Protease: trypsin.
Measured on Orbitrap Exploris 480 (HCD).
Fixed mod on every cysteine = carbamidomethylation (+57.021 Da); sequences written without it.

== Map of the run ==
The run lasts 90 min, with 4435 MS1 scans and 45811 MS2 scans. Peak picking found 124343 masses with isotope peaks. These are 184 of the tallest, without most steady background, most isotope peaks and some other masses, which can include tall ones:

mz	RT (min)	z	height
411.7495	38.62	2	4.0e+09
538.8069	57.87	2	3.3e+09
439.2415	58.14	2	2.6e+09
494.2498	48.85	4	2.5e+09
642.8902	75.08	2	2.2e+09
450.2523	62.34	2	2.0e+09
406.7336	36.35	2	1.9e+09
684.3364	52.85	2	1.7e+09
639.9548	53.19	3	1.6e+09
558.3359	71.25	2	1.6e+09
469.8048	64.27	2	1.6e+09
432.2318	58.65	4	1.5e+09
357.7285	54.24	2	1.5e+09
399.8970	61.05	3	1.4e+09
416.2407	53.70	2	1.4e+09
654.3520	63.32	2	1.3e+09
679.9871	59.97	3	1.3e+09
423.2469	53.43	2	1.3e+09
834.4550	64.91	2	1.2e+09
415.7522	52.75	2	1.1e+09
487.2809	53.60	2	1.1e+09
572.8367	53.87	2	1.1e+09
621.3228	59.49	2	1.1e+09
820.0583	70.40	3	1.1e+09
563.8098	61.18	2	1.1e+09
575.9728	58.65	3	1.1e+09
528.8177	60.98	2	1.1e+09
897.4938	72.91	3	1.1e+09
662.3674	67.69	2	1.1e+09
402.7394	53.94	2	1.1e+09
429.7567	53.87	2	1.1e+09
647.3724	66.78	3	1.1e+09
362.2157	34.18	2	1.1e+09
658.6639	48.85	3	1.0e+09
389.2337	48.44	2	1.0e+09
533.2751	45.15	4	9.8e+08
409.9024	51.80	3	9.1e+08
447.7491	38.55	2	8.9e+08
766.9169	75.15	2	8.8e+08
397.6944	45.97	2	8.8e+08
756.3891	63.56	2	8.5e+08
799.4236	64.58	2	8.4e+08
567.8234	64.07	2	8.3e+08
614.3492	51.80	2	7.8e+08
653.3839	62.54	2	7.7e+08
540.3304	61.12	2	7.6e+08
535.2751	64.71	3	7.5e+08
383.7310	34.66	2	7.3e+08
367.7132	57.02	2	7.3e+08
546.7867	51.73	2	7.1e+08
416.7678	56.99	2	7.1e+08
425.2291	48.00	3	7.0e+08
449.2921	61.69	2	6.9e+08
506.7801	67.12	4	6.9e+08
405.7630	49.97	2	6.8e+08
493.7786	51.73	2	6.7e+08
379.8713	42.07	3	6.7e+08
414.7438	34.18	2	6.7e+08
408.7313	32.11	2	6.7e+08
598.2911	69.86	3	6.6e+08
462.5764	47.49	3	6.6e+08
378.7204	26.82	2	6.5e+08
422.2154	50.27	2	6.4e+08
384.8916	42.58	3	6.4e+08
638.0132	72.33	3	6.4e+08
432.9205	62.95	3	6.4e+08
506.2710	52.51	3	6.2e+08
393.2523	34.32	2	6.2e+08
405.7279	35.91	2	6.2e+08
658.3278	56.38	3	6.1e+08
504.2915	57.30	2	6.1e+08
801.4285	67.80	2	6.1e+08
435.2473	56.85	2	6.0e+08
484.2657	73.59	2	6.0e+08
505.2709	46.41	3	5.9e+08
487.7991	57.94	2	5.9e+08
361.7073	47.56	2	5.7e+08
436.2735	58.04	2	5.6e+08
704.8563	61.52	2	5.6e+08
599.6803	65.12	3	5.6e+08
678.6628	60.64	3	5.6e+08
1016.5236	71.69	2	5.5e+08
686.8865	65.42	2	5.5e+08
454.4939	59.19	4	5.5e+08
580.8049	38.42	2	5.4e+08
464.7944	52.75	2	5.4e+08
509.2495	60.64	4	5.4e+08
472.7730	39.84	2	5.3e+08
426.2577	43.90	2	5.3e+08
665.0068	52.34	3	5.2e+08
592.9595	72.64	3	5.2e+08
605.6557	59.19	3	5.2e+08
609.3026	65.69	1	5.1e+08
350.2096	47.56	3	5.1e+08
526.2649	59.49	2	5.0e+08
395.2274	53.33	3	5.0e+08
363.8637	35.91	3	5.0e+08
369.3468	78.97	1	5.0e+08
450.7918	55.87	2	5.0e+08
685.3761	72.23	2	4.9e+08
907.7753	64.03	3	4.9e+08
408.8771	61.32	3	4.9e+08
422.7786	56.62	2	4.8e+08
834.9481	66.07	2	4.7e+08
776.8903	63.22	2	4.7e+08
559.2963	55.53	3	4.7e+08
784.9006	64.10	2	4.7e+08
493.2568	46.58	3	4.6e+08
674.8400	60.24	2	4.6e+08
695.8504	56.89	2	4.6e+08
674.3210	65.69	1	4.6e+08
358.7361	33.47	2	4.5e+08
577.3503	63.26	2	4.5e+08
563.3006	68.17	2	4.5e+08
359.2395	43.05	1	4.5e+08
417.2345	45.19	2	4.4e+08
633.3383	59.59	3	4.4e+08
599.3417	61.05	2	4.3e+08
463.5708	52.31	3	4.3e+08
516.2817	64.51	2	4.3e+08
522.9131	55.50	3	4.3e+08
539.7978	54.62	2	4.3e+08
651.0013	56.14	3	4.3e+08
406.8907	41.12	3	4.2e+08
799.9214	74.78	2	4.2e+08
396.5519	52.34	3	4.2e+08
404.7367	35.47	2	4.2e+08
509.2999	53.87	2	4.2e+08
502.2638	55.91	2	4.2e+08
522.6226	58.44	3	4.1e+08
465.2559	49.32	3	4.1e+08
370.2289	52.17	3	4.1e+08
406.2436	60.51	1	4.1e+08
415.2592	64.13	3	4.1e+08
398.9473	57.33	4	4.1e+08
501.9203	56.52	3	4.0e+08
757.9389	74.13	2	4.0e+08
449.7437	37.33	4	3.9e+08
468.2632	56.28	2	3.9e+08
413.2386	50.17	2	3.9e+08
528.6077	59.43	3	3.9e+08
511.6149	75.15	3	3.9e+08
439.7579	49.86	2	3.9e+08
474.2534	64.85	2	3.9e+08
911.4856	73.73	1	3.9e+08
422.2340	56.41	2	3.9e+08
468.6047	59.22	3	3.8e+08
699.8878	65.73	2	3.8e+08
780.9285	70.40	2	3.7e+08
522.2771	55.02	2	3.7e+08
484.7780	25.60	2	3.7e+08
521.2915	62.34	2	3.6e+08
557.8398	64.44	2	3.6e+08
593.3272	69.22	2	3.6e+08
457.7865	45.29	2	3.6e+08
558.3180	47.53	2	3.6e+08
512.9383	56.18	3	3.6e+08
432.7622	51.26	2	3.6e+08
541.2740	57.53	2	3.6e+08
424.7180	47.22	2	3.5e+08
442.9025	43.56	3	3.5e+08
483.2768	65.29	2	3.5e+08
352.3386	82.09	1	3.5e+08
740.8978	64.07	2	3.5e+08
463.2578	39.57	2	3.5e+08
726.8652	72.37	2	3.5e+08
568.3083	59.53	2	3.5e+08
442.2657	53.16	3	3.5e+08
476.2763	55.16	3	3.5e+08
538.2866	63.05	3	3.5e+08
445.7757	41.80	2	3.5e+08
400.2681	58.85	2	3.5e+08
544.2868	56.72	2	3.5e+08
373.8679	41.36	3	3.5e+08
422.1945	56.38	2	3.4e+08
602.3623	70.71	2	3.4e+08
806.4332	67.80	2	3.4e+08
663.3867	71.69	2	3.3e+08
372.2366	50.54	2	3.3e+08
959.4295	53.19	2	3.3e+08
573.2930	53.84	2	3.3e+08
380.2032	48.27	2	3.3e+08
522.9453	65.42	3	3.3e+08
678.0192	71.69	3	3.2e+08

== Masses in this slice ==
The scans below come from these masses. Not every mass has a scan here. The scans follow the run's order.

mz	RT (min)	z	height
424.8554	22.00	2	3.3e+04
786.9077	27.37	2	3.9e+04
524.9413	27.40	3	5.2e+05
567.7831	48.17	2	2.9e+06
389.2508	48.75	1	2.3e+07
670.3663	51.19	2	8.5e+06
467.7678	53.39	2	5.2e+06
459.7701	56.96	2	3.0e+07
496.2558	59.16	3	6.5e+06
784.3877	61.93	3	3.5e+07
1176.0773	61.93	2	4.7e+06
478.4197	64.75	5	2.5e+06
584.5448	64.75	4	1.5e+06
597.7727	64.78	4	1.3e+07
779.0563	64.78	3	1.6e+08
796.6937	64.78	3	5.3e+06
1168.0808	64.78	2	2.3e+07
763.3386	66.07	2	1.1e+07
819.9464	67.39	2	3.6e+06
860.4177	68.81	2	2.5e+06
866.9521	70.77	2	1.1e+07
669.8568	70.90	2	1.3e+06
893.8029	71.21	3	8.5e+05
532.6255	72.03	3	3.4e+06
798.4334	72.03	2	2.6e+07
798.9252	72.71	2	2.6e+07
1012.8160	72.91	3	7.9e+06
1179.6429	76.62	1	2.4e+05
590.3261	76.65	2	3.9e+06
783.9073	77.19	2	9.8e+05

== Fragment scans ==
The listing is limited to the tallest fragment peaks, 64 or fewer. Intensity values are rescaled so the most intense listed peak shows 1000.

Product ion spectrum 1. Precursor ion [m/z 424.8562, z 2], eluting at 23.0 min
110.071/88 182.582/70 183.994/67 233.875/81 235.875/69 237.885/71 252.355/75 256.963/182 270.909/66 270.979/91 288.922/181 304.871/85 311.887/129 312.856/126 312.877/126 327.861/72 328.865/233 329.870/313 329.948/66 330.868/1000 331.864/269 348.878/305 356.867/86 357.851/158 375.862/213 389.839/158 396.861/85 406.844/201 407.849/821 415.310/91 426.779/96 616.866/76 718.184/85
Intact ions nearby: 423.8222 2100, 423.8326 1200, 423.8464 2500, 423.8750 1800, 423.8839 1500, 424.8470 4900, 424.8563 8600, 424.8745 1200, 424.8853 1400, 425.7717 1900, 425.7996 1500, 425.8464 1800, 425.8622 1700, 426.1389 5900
Identified fragments: nothing assigned
ID: no peptide assigned

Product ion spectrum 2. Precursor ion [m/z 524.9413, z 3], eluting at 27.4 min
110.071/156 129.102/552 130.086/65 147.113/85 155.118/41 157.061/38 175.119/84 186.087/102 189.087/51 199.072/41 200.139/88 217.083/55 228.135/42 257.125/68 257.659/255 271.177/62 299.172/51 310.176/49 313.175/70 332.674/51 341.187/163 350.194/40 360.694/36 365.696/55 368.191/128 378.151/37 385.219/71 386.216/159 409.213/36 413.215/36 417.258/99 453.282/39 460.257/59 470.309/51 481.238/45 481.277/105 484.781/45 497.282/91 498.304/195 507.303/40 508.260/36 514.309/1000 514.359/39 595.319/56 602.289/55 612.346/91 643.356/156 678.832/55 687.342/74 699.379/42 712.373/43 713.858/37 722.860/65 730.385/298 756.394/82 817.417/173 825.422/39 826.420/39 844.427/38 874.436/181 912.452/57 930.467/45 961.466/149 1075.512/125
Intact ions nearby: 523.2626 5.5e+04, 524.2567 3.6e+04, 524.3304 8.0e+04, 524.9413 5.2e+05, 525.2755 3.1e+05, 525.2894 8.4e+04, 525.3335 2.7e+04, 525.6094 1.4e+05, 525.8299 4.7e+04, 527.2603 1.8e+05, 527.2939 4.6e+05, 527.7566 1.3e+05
Identified fragments: y1-H2O at 129.102, y1-NH3 at 130.086, y1 at 147.113, AN internal at 186.087, SE-CO internal at 189.087, SE-H2O internal at 199.072, b2 at 200.139, SE internal at 217.083, NI internal at 228.135, AAN internal at 257.125, y4++ at 257.659, b3 at 271.177, ANI internal at 299.172, y5-H2O++ at 313.175, b7-H2O++ at 341.187, b7++ at 350.194, y6++ at 365.696, b4-NH3 at 368.191, b4 at 385.219, y7++ at 409.213, b9-H2O++ at 413.215, y3 at 417.258, a5 at 470.309, y9++ at 481.238, b5-NH3 at 481.277, y4-NH3 at 497.282, b5 at 498.304, y4 at 514.309, b6-NH3 at 595.319, b6 at 612.346, y5 at 643.356, y13-NH3++ at 678.832, y13++ at 687.342, b7 at 699.379, y6-H2O at 712.373, b14++ at 713.858, y14++ at 722.860, y6 at 730.385, b8 at 756.394, y7 at 817.417, b9-H2O at 825.422, b9-H2O isotope at 826.420, y8 at 874.436, b10-H2O at 912.452, b10 at 930.467, y9 at 961.466, y10 at 1075.512
ID: KAANINSGSSEPNRK
Probability correct: 0.99

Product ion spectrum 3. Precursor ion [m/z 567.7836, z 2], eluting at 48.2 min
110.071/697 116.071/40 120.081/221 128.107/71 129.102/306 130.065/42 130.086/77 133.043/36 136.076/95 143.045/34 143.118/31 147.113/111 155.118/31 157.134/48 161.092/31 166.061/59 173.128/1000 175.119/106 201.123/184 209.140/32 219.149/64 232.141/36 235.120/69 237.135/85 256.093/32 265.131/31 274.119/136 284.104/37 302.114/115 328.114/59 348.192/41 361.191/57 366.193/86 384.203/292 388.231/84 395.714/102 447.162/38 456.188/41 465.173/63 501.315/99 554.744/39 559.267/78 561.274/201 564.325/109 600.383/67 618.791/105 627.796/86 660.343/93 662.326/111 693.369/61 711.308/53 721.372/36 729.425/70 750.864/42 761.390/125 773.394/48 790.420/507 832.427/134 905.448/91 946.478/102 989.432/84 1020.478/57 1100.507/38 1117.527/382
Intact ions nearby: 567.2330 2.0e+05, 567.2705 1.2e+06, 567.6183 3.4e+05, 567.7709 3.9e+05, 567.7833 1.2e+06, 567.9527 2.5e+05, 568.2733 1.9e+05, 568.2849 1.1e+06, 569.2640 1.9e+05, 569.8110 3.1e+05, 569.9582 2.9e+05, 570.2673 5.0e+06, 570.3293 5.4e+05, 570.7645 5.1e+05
Identified fragments: immonium C(cam) at 133.043, a2 at 161.092, y1 at 175.119, y2 at 232.141, y4 at 388.231, y5 at 501.315, precursor-NH3++ at 559.267, y6 at 600.383, y7 at 729.425, y9 at 946.478
ID: STGCEVLGVGR
Probability correct: 0.90

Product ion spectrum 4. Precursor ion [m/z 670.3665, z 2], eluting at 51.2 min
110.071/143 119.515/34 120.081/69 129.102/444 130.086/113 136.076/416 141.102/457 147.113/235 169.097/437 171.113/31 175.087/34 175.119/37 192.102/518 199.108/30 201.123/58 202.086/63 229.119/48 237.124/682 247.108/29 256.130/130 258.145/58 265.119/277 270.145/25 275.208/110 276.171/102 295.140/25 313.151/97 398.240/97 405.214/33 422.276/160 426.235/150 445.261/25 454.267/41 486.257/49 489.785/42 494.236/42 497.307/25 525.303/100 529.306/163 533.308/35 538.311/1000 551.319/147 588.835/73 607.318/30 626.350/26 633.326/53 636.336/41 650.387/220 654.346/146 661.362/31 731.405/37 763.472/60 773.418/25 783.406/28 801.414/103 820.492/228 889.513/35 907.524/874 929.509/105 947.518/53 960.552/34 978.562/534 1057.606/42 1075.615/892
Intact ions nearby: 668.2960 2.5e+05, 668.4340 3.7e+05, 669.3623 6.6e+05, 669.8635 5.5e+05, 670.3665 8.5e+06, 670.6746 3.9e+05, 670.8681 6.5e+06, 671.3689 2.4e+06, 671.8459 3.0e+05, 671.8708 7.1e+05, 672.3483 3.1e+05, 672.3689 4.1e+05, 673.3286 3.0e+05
Identified fragments: nothing assigned
ID: unknown

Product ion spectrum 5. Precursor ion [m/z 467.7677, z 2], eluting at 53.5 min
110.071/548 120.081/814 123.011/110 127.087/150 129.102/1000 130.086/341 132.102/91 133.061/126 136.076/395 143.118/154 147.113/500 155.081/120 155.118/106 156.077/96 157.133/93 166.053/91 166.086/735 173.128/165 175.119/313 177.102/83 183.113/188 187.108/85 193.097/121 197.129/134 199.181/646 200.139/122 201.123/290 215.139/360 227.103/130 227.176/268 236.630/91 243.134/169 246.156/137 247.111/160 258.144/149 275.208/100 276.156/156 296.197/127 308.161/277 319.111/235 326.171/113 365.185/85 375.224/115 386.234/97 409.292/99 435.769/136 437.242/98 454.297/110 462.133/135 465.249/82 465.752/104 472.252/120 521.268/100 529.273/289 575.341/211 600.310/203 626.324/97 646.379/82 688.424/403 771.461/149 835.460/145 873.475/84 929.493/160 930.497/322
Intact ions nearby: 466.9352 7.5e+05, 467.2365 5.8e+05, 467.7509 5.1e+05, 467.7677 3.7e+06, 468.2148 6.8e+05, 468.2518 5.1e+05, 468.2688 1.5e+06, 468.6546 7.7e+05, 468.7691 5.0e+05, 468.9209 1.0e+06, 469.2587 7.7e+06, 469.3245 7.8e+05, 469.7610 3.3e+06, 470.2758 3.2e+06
Identified fragments: y1-H2O at 129.102, y1-NH3 at 130.086, y1 at 147.113, b2-CH4SO at 183.113, b2 at 247.111, y2-H2O at 258.144, y2 at 276.156, b3-CH4SO at 296.197, y3 at 375.224, precursor-CH4SO++ at 435.769, y5 at 575.341, y6 at 688.424, y7-CH4SO at 771.461, y7 at 835.460
ID: VM[+15.9949]LSLVEK
Probability correct: 0.99

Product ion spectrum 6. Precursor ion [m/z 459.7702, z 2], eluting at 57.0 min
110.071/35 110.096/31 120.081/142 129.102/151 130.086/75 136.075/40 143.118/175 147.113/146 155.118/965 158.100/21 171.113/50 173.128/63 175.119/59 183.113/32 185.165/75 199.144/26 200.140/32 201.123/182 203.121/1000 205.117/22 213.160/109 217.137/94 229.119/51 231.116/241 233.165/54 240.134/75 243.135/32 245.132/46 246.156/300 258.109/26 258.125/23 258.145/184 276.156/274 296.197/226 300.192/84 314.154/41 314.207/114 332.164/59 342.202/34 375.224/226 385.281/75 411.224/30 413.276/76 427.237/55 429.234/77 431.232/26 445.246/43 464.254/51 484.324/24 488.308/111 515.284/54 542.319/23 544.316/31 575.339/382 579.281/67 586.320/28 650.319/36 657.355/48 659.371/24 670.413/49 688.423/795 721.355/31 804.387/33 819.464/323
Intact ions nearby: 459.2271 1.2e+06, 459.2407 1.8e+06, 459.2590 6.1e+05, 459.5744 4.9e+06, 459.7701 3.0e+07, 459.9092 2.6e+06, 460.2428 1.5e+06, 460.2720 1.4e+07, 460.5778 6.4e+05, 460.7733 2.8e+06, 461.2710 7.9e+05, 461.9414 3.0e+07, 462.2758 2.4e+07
Relative to scan 5, this peptide measures about 16.00 Da lighter. Shared peaks include scan 5's y1, y2, y3, y5 and y6. Moved by the same mass: that scan's b2 to 231.116, y7 to 819.464.
Identified fragments: y1-H2O at 129.102, y1-NH3 at 130.086, y1 at 147.113, LS-CO internal at 173.128, LS-H2O internal at 183.113, LV-CO internal at 185.165, LS internal at 201.123, a2 at 203.121, LV internal at 213.160, ML-CO internal at 217.137, VE internal at 229.119, b2 at 231.116, ML internal at 245.132, y2-H2O at 258.145, y2 at 276.156, LSL-H2O internal at 296.197, SLV internal at 300.192, MLS-H2O internal at 314.154, LSL internal at 314.207, MLS internal at 332.164, LVE internal at 342.202, y3 at 375.224, LSLV internal at 413.276, SLVE internal at 429.234, b4 at 431.232, MLSL internal at 445.246, y4 at 488.308, b5 at 544.316, y5 at 575.339, y6-H2O at 670.413, y6 at 688.423, y7 at 819.464
ID: VMLSLVEK
Probability correct: 0.99

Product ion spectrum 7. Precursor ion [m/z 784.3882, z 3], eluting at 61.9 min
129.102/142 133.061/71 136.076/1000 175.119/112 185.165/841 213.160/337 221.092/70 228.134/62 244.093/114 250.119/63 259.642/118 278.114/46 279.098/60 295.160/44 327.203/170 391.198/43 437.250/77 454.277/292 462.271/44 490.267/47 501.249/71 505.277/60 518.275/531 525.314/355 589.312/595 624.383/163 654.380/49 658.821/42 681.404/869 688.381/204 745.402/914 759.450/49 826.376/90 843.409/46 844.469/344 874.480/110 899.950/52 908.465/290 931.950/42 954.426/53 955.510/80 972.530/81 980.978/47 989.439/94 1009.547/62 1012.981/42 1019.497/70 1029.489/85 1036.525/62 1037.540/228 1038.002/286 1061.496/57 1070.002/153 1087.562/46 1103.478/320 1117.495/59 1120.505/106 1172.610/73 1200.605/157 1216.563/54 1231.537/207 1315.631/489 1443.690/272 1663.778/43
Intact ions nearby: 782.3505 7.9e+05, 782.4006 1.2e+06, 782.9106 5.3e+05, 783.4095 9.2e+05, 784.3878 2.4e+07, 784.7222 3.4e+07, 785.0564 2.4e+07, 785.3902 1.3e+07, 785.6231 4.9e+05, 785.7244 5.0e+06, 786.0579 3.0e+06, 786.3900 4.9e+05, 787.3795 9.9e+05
Identified fragments: immonium Y at 136.076, y1 at 175.119, a2 at 185.165, b2 at 213.160, YG internal at 221.092, IN internal at 228.134, DQ internal at 244.093, NY-CO internal at 250.119, y4++ at 259.642, NY internal at 278.114, DY internal at 279.098, y5++ at 295.160, b3 at 327.203, INY internal at 391.198, y4-CH4SO at 454.277, a4 at 462.271, b4 at 490.267, y4-NH3 at 501.249, y4 at 518.275, y5-CH4SO at 525.314, y5 at 589.312, y6-CH4SO at 624.383, y7-CH4SO at 681.404, y6 at 688.381, y7 at 745.402, b6 at 759.450, y8-CH4SO at 844.469, b7 at 874.480, y8 at 908.465, y9-CH4SO at 972.530, y16-CH4SO++ at 980.978, a8 at 1009.547, y16++ at 1012.981, y9-NH3 at 1019.497, y9 at 1036.525, b8 at 1037.540, y17-CH4SO++ at 1038.002, y17-NH3++ at 1061.496, y17++ at 1070.002, a9 at 1172.610, b9 at 1200.605, b10 at 1315.631, b11 at 1443.690, b13 at 1663.778
ID: VINYLRDYYDQYGVAPM[+15.9949]VR
Probability correct: 0.99

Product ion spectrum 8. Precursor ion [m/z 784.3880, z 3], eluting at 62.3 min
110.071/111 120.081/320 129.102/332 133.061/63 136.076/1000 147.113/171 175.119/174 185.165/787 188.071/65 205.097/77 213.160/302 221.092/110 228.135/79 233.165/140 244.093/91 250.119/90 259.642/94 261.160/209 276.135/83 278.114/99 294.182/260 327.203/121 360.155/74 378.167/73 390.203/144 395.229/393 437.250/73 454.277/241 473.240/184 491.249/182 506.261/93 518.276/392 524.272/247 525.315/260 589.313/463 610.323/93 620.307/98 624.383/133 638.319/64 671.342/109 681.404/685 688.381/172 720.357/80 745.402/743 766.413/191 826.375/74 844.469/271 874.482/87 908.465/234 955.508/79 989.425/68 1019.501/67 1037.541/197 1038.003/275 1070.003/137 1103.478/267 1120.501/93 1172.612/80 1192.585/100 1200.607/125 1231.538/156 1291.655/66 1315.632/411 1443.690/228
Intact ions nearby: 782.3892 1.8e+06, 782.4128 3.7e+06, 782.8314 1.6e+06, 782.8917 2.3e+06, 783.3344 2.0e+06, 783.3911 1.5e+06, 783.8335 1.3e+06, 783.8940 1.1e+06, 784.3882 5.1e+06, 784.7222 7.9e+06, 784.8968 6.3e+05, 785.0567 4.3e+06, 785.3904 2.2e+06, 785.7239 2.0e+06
Same precursor as scan 7 and at about the same time. The peaks in common include that scan's y1, y4, y4++, y5, y6, y7, y8 and y17++.
Identified fragments: immonium Y at 136.076, y1 at 175.119, a2 at 185.165, b2 at 213.160, YG internal at 221.092, IN internal at 228.135, DQ internal at 244.093, NY-CO internal at 250.119, y4++ at 259.642, NY internal at 278.114, b3 at 327.203, y4-CH4SO at 454.277, b4-NH3 at 473.240, y4 at 518.276, y5-CH4SO at 525.315, y5 at 589.313, y6-CH4SO at 624.383, y7-CH4SO at 681.404, y6 at 688.381, y7 at 745.402, y8-CH4SO at 844.469, b7 at 874.482, y8 at 908.465, y9-NH3 at 1019.501, b8 at 1037.541, y17-CH4SO++ at 1038.003, y17++ at 1070.003, a9 at 1172.612, b9 at 1200.607, b10 at 1315.632, b11 at 1443.690
ID: VINYLRDYYDQYGVAPM[+15.9949]VR
Probability correct: 0.99

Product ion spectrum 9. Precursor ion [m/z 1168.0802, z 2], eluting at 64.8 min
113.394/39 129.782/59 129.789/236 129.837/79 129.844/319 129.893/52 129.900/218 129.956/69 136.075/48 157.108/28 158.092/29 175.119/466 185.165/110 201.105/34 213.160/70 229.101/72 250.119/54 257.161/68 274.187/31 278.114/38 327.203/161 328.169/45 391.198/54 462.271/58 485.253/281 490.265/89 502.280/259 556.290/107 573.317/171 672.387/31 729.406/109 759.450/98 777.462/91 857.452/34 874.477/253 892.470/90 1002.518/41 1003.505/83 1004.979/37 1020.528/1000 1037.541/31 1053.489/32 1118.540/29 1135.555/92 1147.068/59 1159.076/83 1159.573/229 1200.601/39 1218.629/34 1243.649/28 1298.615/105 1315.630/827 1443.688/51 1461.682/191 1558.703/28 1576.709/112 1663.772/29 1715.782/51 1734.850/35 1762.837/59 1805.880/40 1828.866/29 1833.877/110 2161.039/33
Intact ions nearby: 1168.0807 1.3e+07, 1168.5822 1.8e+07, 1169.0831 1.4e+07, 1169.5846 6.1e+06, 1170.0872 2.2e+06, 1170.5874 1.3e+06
Against scan 8, the neutral mass is about 16.00 Da lighter. Recurring here: scan 8's b2, b3, b7, b8, b9, b10, b11 and y1. Shifted by that mass: that scan's y4 to 502.280, y5 to 573.317, y6 to 672.387, y7 to 729.406, y8 to 892.470.
Identified fragments: immonium Y at 136.075, y1-H2O at 157.108, y1-NH3 at 158.092, y1 at 175.119, a2 at 185.165, PM-CO internal at 201.105, b2 at 213.160, PM internal at 229.101, NY-CO internal at 250.119, y2-NH3 at 257.161, y2 at 274.187, NY internal at 278.114, b3 at 327.203, PMV internal at 328.169, INY internal at 391.198, a4 at 462.271, y4-NH3 at 485.253, b4 at 490.265, y4 at 502.280, y5-NH3 at 556.290, y5 at 573.317, y6 at 672.387, y7 at 729.406, b6 at 759.450, b7-NH3 at 857.452, b7 at 874.477, y8 at 892.470, y9-NH3 at 1003.505, y16++ at 1004.979, y9 at 1020.528, b8 at 1037.541, y17-NH3++ at 1053.489, y18++ at 1118.540, y10 at 1135.555, precursor-H2O++ at 1159.076, precursor-NH3++ at 1159.573, b9 at 1200.601, y11 at 1298.615, b10 at 1315.630, b11 at 1443.688, y12 at 1461.682, y13-H2O at 1558.703, y13 at 1576.709, b13 at 1663.772, y14-NH3 at 1715.782, a14 at 1734.850, b14 at 1762.837, a15 at 1805.880, y15-NH3 at 1828.866, b15 at 1833.877, b18 at 2161.039
ID: VINYLRDYYDQYGVAPMVR
Probability correct: 0.99

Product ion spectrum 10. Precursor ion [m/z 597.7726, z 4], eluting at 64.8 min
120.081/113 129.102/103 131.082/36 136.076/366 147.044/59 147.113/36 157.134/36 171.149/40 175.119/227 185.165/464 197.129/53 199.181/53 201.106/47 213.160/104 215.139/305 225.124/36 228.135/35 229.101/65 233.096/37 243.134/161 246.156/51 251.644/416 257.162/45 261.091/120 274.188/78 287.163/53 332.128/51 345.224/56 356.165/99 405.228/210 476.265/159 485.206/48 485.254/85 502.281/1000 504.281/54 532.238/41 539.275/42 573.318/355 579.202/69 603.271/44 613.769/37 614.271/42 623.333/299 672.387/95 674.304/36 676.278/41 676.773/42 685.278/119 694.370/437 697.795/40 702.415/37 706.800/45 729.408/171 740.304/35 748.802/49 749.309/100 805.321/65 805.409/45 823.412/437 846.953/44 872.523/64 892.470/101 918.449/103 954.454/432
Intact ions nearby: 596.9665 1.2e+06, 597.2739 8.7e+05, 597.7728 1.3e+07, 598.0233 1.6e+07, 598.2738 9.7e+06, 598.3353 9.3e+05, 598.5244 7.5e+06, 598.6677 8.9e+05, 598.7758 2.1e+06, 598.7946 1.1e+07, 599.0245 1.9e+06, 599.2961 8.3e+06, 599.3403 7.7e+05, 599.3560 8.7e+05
Relative to scan 9, the neutral mass is about 52.92 Da heavier. Shared peaks include scan 9's b2, y1, y2, y4, y5, y6, y7 and y8.
Identified fragments: immonium Y at 136.076, y1 at 175.119, a2 at 185.165, PM-CO internal at 201.106, b2 at 213.160, IN internal at 228.135, PM internal at 229.101, y4++ at 251.644, y2-NH3 at 257.162, y2 at 274.188, y5++ at 287.163, y3 at 405.228, y4-NH3 at 485.254, y4 at 502.281, INYL internal at 504.281, y5 at 573.318, y6 at 672.387, y7 at 729.408, b11++ at 748.802, y8 at 892.470
ID: VINYLRDYYDQYGVAPMVR, carrying an iron(III) ion in place of three protons (+52.911 Da) at an undetermined site
Probability correct: 0.90

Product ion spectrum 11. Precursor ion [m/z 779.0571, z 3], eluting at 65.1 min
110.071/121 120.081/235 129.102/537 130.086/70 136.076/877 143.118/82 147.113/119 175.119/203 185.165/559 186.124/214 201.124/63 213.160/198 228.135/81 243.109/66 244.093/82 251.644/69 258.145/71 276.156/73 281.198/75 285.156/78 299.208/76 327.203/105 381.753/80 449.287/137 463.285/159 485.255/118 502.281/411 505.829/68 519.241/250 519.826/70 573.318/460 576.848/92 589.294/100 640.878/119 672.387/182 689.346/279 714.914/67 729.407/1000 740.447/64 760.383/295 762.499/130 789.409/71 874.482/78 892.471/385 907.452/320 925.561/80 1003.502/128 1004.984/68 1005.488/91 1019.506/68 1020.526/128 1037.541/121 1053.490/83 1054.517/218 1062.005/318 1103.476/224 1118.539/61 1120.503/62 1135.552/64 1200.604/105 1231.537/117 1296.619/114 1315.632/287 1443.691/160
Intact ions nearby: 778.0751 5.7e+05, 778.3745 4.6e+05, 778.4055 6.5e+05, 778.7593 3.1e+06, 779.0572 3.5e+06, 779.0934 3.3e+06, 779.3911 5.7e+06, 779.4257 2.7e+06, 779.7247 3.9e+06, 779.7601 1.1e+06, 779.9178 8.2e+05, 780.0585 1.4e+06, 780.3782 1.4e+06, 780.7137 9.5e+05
The same neutral mass as scan 9, in a different charge state and at about the same time. Recurring here: scan 9's y5, y6, y7, y8, y9, y10, y16++ and y18++.
Identified fragments: immonium Y at 136.076, y1 at 175.119, a2 at 185.165, b2 at 213.160, IN internal at 228.135, DQ internal at 244.093, y4++ at 251.644, a3 at 299.208, b3 at 327.203, y4-NH3 at 485.255, y4 at 502.281, y5 at 573.318, y6 at 672.387, y7 at 729.407, b7 at 874.482, y8 at 892.471, y9-NH3 at 1003.502, y16++ at 1004.984, y16++ isotope at 1005.488, y9 at 1020.526, b8 at 1037.541, y17-NH3++ at 1053.490, y17++ at 1062.005, y18++ at 1118.539, y10 at 1135.552, b9 at 1200.604, b10 at 1315.632, b11 at 1443.691
ID: VINYLRDYYDQYGVAPMVR
Probability correct: 0.99
Likely interfering peptide: GKLKVVHYINQFFAGIGGEEK/3 at m/z 778.76, with y1 at 147.113, b2 at 186.124, y2 at 276.156, y5 at 519.241, y7 at 689.346, y8 at 760.383, b7 at 762.499, y9 at 907.452, b8 at 925.561, y10 at 1054.517, y12 at 1296.619

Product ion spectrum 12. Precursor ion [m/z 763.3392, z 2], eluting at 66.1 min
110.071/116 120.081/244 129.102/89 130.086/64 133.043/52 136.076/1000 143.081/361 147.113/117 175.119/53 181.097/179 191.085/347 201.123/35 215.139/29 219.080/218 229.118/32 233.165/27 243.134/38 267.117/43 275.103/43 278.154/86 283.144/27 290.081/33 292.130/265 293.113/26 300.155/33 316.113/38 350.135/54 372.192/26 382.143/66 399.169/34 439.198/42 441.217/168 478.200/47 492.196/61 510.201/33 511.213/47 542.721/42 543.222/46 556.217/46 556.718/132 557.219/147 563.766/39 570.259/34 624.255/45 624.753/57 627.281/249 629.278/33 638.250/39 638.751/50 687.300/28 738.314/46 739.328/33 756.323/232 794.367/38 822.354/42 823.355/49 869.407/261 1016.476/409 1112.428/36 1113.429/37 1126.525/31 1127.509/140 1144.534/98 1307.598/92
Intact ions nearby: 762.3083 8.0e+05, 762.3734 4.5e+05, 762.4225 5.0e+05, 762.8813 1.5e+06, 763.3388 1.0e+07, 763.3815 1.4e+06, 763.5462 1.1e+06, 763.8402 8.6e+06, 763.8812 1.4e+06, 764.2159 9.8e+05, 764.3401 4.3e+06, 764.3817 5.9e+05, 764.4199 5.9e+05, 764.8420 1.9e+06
Identified fragments: immonium F at 120.081, y1-H2O at 129.102, y1-NH3 at 130.086, immonium Y at 136.076, y1 at 147.113, a2 at 191.085, LE-CO internal at 215.139, b2 at 219.080, LE internal at 243.134, EY-H2O internal at 275.103, y2 at 278.154, YQ internal at 292.130, EY internal at 293.113, LEG internal at 300.155, EGE internal at 316.113, GEY internal at 350.135, b3 at 382.143, YQF internal at 439.198, y3 at 441.217, b4-H2O at 492.196, b4 at 510.201, y9-H2O++ at 563.766, y4 at 570.259, y5 at 627.281, y6-H2O at 738.314, y6 at 756.323, y7 at 869.407, y8 at 1016.476, y9-H2O at 1126.525, y9-NH3 at 1127.509, y9 at 1144.534, y10 at 1307.598
ID: SMYQFLEGEYMK
Probability correct: 0.99

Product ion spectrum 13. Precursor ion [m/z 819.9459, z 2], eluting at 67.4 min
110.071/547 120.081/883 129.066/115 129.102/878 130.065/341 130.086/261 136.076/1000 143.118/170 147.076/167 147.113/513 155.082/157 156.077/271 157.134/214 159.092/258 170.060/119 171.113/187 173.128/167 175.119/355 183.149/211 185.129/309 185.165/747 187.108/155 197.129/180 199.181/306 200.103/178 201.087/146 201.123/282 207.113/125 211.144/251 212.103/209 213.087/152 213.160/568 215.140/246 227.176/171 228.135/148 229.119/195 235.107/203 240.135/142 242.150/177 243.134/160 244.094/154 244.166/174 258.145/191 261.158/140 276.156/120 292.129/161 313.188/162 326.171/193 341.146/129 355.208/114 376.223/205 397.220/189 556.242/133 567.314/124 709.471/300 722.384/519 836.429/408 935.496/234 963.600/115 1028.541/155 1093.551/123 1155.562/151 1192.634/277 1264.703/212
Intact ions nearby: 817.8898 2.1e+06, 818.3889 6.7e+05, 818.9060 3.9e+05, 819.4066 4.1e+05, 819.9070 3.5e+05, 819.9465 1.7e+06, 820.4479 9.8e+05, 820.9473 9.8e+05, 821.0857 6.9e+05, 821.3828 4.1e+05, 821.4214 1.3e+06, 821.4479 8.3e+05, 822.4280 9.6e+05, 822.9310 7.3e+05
Identified fragments: immonium H at 110.071, immonium Y at 136.076, y1 at 156.077, a2 at 185.165, b2 at 213.160, GSL-H2O internal at 240.135, GSL internal at 258.145, YAG internal at 292.129, PDI internal at 326.171, b3 at 376.223, y3 at 397.220, PDILQ internal at 567.314, y6 at 722.384, y7 at 836.429, y8 at 935.496, y11 at 1192.634
ID: VIYAGSLVNPDILQH
Probability correct: 0.99

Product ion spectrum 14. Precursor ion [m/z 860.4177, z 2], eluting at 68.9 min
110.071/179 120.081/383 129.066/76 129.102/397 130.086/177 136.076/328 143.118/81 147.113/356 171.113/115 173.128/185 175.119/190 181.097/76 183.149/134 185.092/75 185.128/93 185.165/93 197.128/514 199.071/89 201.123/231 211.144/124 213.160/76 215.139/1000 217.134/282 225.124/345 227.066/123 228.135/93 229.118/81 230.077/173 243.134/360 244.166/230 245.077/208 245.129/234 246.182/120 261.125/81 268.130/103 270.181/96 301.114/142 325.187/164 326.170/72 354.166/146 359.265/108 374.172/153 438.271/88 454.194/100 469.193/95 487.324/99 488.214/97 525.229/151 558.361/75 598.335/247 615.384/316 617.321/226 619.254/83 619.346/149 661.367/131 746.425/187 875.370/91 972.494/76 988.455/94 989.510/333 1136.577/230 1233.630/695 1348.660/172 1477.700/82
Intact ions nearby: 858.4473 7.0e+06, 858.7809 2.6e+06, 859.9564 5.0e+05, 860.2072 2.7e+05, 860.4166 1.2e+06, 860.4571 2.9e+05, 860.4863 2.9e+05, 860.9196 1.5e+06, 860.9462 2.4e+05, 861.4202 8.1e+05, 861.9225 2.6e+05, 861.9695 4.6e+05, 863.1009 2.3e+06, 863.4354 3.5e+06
Identified fragments: immonium F at 120.081, GA internal at 129.066, y1-H2O at 129.102, y1-NH3 at 130.086, y1 at 147.113, LV-CO internal at 185.165, LV internal at 213.160, a2 at 215.139, PF-CO internal at 217.134, b2-H2O at 225.124, ED-H2O internal at 227.066, b2 at 243.134, ED internal at 245.077, PF internal at 245.129, y2 at 246.182, b3-H2O at 354.166, y3 at 359.265, PFE internal at 374.172, b4-H2O at 469.193, y4 at 487.324, PFEN internal at 488.214, y5 at 558.361, y6 at 615.384, y11++ at 617.321, PFENM internal at 619.254, y7 at 746.425, y9 at 989.510, y10 at 1136.577, y11 at 1233.630, y12 at 1348.660, y13 at 1477.700
ID: ELEDPFENMGAQLVK
Probability correct: 0.99

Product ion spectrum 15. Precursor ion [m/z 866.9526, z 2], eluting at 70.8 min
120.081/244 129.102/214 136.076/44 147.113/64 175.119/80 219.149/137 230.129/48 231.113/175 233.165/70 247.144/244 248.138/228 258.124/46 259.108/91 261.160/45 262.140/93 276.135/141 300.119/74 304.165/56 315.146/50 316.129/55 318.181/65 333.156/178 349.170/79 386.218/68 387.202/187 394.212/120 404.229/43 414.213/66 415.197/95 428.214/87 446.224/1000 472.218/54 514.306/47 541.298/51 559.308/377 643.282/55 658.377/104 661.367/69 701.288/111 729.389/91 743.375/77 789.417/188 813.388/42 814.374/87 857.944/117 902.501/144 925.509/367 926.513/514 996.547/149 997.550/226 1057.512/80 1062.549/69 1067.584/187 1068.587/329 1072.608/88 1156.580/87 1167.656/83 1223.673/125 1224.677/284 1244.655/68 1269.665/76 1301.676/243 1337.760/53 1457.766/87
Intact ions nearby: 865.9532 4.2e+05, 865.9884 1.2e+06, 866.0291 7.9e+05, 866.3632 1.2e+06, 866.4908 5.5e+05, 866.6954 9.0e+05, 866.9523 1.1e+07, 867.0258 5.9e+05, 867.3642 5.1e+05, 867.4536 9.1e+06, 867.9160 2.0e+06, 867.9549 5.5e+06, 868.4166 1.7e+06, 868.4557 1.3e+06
Identified fragments: immonium F at 120.081, y1-H2O at 129.102, y1 at 147.113, a2 at 248.138, b2-H2O at 258.124, b2-NH3 at 259.108, y2 at 262.140, b2 at 276.135, PSD internal at 300.119, FGV internal at 304.165, b3-H2O at 315.146, b3-NH3 at 316.129, b3 at 333.156, y3 at 349.170, b4-H2O at 414.213, b4-NH3 at 415.197, y4-H2O at 428.214, y4 at 446.224, b5-NH3 at 472.218, y5-H2O at 541.298, y5 at 559.308, b7-H2O at 643.282, y6 at 658.377, b8-NH3 at 701.288, y15++ at 729.389, y7 at 789.417, b9-H2O at 813.388, b9-NH3 at 814.374, precursor-H2O++ at 857.944, y8 at 902.501, b11-H2O at 1057.512, y10 at 1072.608, b12-H2O at 1156.580, y12 at 1244.655, b13-H2O at 1269.665, y13 at 1301.676, y15 at 1457.766
ID: QFGVGGDGLIMVLPSDK
Probability correct: 0.99
Likely interfering peptide: FVFIGVAAPVPVQTER/2 at m/z 865.49, with y1 at 175.119, b2 at 247.144, b3 at 394.212, y8 at 925.509, y9 at 996.547, y10 at 1067.584, y12 at 1223.673

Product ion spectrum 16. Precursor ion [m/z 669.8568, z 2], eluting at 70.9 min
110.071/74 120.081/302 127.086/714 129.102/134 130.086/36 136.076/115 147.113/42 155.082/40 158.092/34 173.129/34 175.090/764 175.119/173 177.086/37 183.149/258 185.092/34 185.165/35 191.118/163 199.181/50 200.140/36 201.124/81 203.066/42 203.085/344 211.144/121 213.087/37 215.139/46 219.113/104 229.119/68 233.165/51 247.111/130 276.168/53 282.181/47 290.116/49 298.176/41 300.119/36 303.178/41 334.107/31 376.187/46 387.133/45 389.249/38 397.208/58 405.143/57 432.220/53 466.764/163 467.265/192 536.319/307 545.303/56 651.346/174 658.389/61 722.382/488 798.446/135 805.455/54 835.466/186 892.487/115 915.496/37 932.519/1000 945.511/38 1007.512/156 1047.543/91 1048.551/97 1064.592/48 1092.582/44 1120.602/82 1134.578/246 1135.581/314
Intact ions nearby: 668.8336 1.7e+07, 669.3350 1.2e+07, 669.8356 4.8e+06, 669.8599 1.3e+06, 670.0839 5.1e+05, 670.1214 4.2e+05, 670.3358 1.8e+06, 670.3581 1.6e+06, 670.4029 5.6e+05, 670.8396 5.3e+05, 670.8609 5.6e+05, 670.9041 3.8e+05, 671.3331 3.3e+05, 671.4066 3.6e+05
Identified fragments: immonium F at 120.081, y1-NH3 at 158.092, y1 at 175.119, a2 at 191.118, b2 at 219.113, y2 at 303.178, y3 at 432.220, y4 at 545.303, y5 at 658.389, y6 at 805.455, y7 at 892.487, y8 at 1007.512, y9 at 1120.602
ID: AFLDSFLIEQR
Probability correct: 0.99

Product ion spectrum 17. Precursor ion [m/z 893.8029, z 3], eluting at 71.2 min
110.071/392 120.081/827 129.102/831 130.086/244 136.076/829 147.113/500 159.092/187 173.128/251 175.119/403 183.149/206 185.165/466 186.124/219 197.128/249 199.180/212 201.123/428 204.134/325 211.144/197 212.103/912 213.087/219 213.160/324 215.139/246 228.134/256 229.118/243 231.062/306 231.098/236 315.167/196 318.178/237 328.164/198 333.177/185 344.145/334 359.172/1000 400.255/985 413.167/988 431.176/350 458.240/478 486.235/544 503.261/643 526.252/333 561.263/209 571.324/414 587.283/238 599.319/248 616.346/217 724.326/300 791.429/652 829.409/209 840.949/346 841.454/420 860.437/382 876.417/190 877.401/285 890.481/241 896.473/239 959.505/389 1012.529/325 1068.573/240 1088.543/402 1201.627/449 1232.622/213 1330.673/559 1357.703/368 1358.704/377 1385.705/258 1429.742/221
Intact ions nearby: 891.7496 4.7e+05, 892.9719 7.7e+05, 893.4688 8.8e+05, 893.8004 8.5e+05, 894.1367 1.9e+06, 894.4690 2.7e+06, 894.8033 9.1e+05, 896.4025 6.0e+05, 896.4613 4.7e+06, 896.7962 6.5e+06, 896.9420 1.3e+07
Identified fragments: immonium H at 110.071, immonium F at 120.081, y1-H2O at 129.102, y1-NH3 at 130.086, y1 at 147.113, y2-H2O at 186.124, y2 at 204.134, b2 at 231.062, y3-H2O at 315.167, y3 at 333.177, b3 at 344.145, b4-H2O at 413.167, b4 at 431.176, b5-H2O at 526.252, y7 at 791.429, y15++ at 840.949, y15++ isotope at 841.454, y16-NH3++ at 896.473, y19++ at 1068.573, y12 at 1385.705
ID: DDLSLIDVQPVVHQTEVPFTIEGK
Probability correct: 0.90

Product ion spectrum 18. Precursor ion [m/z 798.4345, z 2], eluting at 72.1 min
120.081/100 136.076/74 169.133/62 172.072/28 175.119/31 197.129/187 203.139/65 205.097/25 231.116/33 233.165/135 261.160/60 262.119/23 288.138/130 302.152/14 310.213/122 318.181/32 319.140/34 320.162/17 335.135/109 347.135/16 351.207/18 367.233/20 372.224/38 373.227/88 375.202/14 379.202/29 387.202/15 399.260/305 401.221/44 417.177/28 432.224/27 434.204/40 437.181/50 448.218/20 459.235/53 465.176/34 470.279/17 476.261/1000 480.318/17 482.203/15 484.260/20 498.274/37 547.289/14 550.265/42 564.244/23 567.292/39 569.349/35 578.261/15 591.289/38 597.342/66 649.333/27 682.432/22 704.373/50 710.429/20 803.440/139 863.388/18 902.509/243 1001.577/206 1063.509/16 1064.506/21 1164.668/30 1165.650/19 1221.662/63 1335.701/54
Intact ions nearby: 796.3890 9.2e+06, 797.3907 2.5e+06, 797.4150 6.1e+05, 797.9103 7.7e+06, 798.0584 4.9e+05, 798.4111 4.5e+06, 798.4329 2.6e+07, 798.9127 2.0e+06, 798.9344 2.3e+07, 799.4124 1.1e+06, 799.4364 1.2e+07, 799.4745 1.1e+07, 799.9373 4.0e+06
Identified fragments: immonium F at 120.081, immonium Y at 136.076, NG internal at 172.072, y1 at 175.119, a2 at 233.165, b2 at 261.160, FN internal at 262.119, PGF internal at 302.152, FNG internal at 319.140, GYV internal at 320.162, NGY internal at 335.135, b3 at 375.202, DPGF internal at 417.177, b4 at 432.224, NGYV internal at 434.204, y4-NH3 at 459.235, y4 at 476.261, FNGY internal at 482.203, b5-NH3 at 578.261, y5 at 591.289, y6 at 704.373, y7 at 803.440, y8 at 902.509, y9 at 1001.577, y11 at 1221.662, y12 at 1335.701
ID: LFNGYVVVIDPGFR
Probability correct: 0.99
Likely interfering peptide: GFIITSIFDNDPQK/2 at m/z 797.91, with b2 at 205.097, b3 at 318.181, y3 at 372.224, y7 at 863.388, y9 at 1063.509

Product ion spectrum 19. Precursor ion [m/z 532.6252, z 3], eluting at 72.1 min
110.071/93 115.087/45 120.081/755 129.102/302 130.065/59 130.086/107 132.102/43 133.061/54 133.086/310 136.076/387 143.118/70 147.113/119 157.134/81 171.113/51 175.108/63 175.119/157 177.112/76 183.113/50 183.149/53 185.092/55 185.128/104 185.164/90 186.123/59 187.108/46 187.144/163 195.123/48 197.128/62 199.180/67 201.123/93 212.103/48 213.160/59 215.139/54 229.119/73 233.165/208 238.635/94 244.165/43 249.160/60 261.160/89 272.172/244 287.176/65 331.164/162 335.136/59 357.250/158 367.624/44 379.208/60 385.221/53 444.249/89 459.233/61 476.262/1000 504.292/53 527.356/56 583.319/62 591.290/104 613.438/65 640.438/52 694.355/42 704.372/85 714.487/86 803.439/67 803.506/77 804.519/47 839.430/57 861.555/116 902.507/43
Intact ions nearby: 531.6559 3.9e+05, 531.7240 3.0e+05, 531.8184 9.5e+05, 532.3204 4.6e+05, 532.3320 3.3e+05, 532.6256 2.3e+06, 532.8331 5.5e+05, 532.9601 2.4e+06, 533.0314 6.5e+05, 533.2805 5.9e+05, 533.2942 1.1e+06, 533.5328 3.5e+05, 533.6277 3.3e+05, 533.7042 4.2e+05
Same neutral mass as scan 18, at another charge and at about the same time. Shared peaks include that scan's b2, y1, y4, y5, y6, y7 and y8.
Identified fragments: immonium F at 120.081, immonium Y at 136.076, y1 at 175.119, VI-CO internal at 185.164, ID-CO internal at 201.123, VI internal at 213.160, ID internal at 229.119, a2 at 233.165, y4++ at 238.635, b2 at 261.160, NGY internal at 335.136, y3 at 379.208, y4-NH3 at 459.233, y4 at 476.262, y5 at 591.290, b6 at 694.355, y6 at 704.372, y7 at 803.439, y8 at 902.507
ID: LFNGYVVVIDPGFR
Probability correct: 0.99
Likely interfering peptide: FLYIGLPLK/2 at m/z 532.33, with y1 at 147.113, y3 at 357.250, y5 at 527.356, y6 at 640.438, y7 at 803.506

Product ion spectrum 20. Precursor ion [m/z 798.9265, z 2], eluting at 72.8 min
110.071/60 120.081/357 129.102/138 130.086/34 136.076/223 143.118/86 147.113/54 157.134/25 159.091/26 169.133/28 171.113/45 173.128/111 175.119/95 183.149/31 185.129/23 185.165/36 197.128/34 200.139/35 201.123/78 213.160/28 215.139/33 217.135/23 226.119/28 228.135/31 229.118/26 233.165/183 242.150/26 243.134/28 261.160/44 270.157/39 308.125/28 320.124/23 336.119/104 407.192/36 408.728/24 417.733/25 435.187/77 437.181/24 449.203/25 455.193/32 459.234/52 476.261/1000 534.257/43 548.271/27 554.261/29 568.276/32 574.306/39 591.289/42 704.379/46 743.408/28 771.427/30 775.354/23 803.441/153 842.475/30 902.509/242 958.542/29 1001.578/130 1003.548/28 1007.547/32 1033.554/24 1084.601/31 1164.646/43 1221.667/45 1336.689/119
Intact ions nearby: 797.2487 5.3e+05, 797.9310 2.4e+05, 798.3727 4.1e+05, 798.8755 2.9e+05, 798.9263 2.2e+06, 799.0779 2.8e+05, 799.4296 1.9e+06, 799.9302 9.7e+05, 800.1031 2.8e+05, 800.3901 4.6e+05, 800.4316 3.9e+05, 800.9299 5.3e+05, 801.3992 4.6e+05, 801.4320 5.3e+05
Compared with scan 18, this peptide measures about 0.98 Da heavier. Recurring here: scan 18's y1, y4, y5, y6, y7, y8, y9 and y11. Shifted by that mass: scan 18's y12 to 1336.689.
Identified fragments: immonium F at 120.081, immonium Y at 136.076, y1 at 175.119, VI-CO internal at 185.165, ID-CO internal at 201.123, VI internal at 213.160, ID internal at 229.118, a2 at 233.165, b2 at 261.160, FN[+0.9840]G internal at 320.124, N[+0.9840]GY internal at 336.119, N[+0.9840]GYV internal at 435.187, y4-NH3 at 459.234, y4 at 476.261, y10-NH3++ at 574.306, y5 at 591.289, y6 at 704.379, y7 at 803.441, y8 at 902.509, y9 at 1001.578, y10 at 1164.646, y11 at 1221.667, y12 at 1336.689
ID: LFN[+0.9840]GYVVVIDPGFR
Probability correct: 0.99

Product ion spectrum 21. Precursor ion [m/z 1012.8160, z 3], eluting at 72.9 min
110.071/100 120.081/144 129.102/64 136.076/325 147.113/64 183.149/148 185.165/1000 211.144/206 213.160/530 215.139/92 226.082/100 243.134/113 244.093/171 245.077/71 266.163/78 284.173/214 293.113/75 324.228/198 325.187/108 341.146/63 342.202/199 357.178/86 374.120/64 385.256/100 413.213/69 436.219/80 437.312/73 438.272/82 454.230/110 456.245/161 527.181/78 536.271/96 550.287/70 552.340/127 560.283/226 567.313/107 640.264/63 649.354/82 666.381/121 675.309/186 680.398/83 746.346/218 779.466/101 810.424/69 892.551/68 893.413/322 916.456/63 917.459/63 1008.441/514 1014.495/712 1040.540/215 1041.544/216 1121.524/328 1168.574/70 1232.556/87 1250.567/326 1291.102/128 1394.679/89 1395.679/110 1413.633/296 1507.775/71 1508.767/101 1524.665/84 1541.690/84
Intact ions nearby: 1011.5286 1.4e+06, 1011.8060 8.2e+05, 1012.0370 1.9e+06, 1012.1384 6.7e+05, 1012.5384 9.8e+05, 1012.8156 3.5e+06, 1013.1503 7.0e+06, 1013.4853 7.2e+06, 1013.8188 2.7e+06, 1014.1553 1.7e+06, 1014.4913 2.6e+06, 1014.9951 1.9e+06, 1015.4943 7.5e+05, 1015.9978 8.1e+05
Identified fragments: immonium H at 110.071, immonium F at 120.081, y1-H2O at 129.102, immonium Y at 136.076, y1 at 147.113, PL-CO internal at 183.149, a2 at 185.165, PL internal at 211.144, b2 at 213.160, IE-CO internal at 215.139, EN-H2O internal at 226.082, IE internal at 243.134, EN internal at 244.093, DE internal at 245.077, y2-H2O at 266.163, y2 at 284.173, YE internal at 293.113, PLL internal at 324.228, NPL internal at 325.187, ENP internal at 341.146, b3 at 342.202, IEN internal at 357.178, DEE internal at 374.120, y3 at 413.213, PLLL internal at 437.312, NPLL internal at 438.272, IENP internal at 454.230, b4 at 456.245, b5-NH3 at 536.271, PLLLD internal at 552.340, y4 at 560.283, b6-NH3 at 649.354, b6 at 666.381, y5 at 675.309, y6 at 746.346, b7 at 779.466, b8 at 892.551, y7 at 893.413, y8 at 1008.441, y9 at 1121.524, y10-H2O at 1232.556, y10 at 1250.567, y21++ at 1291.102, y11 at 1413.633, y12-NH3 at 1524.665, y12 at 1541.690
ID: VIENPLLLDEETEQYEIDFADFEHK
Probability correct: 0.99

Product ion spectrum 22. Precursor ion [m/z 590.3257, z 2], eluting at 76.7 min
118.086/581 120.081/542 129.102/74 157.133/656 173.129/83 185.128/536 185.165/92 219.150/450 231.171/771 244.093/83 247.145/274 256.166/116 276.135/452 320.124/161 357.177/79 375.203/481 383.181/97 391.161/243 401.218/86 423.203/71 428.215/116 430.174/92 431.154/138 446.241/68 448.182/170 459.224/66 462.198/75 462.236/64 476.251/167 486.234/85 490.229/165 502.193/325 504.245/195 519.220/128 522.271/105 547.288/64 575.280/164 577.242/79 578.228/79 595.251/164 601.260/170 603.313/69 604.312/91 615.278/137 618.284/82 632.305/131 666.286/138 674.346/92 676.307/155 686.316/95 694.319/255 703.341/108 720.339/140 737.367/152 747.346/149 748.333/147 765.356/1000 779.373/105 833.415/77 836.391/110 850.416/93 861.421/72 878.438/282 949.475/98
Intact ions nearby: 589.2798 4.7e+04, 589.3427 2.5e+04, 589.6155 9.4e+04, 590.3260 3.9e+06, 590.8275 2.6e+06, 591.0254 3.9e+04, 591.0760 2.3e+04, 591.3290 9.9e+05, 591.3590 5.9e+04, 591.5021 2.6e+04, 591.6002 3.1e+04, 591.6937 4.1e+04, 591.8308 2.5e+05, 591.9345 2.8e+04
Identified fragments: y1 at 118.086, immonium F at 120.081, AI-CO internal at 157.133, AI internal at 185.128, a2 at 219.150, y2 at 231.171, GDA internal at 244.093, b2 at 247.145, AIA internal at 256.166, FQ internal at 276.135, FGD internal at 320.124, GDAI internal at 357.177, b3 at 375.203, FGDA internal at 391.161, FQF internal at 423.203, QFGD internal at 448.182, b4 at 522.271, b6-H2O at 676.307, b6 at 694.319, b7-H2O at 747.346, b7-NH3 at 748.333, b7 at 765.356, b8-NH3 at 861.421, b8 at 878.438, b9 at 949.475
ID: VFQFGDAIAIV
Probability correct: 0.99

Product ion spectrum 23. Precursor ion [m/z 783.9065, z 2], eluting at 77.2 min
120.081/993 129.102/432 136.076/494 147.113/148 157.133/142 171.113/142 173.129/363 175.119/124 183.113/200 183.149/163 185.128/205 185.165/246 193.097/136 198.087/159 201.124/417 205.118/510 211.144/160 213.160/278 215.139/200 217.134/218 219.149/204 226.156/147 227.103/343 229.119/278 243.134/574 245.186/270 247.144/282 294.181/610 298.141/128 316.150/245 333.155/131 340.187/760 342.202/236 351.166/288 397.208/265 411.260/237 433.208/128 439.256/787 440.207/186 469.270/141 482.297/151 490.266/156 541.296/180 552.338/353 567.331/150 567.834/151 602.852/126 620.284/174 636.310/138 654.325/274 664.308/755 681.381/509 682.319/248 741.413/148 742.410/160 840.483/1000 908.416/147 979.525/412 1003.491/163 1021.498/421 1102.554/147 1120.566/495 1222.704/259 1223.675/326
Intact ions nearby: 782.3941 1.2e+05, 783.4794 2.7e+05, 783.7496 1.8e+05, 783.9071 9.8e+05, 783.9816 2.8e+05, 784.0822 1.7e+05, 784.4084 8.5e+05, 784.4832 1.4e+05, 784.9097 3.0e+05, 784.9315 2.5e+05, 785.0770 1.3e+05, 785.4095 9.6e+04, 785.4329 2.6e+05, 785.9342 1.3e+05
Identified fragments: immonium F at 120.081, immonium Y at 136.076, b3-H2O at 198.087, y2 at 205.118, y3-H2O at 316.150, PEL internal at 340.187, ELV internal at 342.202, VPEL internal at 439.256, PELVI internal at 552.338, a7 at 654.325, b7-H2O at 664.308, PELVIE internal at 681.381, b7 at 682.319, b9 at 908.416, b10-H2O at 1003.491, b10 at 1021.498, b11-H2O at 1102.554, b11 at 1120.566
ID: GTGYFGVPELVIEVS
Probability correct: 0.90

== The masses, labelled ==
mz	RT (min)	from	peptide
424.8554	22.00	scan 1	unknown
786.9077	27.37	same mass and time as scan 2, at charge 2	KAANINSGSSEPNRK
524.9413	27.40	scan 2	KAANINSGSSEPNRK
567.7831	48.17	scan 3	STGCEVLGVGR
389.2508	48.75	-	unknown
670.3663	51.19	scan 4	unknown
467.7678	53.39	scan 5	VM[+15.9949]LSLVEK
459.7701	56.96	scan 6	VMLSLVEK
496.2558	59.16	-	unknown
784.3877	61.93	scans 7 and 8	VINYLRDYYDQYGVAPM[+15.9949]VR
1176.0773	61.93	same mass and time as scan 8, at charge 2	VINYLRDYYDQYGVAPM[+15.9949]VR
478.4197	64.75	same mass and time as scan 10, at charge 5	VINYLRDYYDQYGVAPMVR with an iron(III) ion in place of three protons (+52.911 Da); the site is not settled
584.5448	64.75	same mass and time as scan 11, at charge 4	VINYLRDYYDQYGVAPMVR
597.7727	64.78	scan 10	VINYLRDYYDQYGVAPMVR, carrying an iron(III) ion in place of three protons (+52.911 Da) at an undetermined site
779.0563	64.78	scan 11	VINYLRDYYDQYGVAPMVR
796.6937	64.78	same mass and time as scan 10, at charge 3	VINYLRDYYDQYGVAPMVR with an iron(III) ion in place of three protons (+52.911 Da); the site is not settled
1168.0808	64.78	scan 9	VINYLRDYYDQYGVAPMVR
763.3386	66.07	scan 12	SMYQFLEGEYMK
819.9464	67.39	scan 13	VIYAGSLVNPDILQH
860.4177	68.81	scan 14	ELEDPFENMGAQLVK
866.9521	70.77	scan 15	QFGVGGDGLIMVLPSDK
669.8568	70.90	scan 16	AFLDSFLIEQR
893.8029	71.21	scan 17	DDLSLIDVQPVVHQTEVPFTIEGK
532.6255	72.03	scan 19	LFNGYVVVIDPGFR
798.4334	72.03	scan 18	LFNGYVVVIDPGFR
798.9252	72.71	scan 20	LFN[+0.9840]GYVVVIDPGFR
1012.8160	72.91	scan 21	VIENPLLLDEETEQYEIDFADFEHK
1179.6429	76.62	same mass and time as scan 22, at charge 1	VFQFGDAIAIV
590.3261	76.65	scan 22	VFQFGDAIAIV
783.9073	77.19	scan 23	GTGYFGVPELVIEVS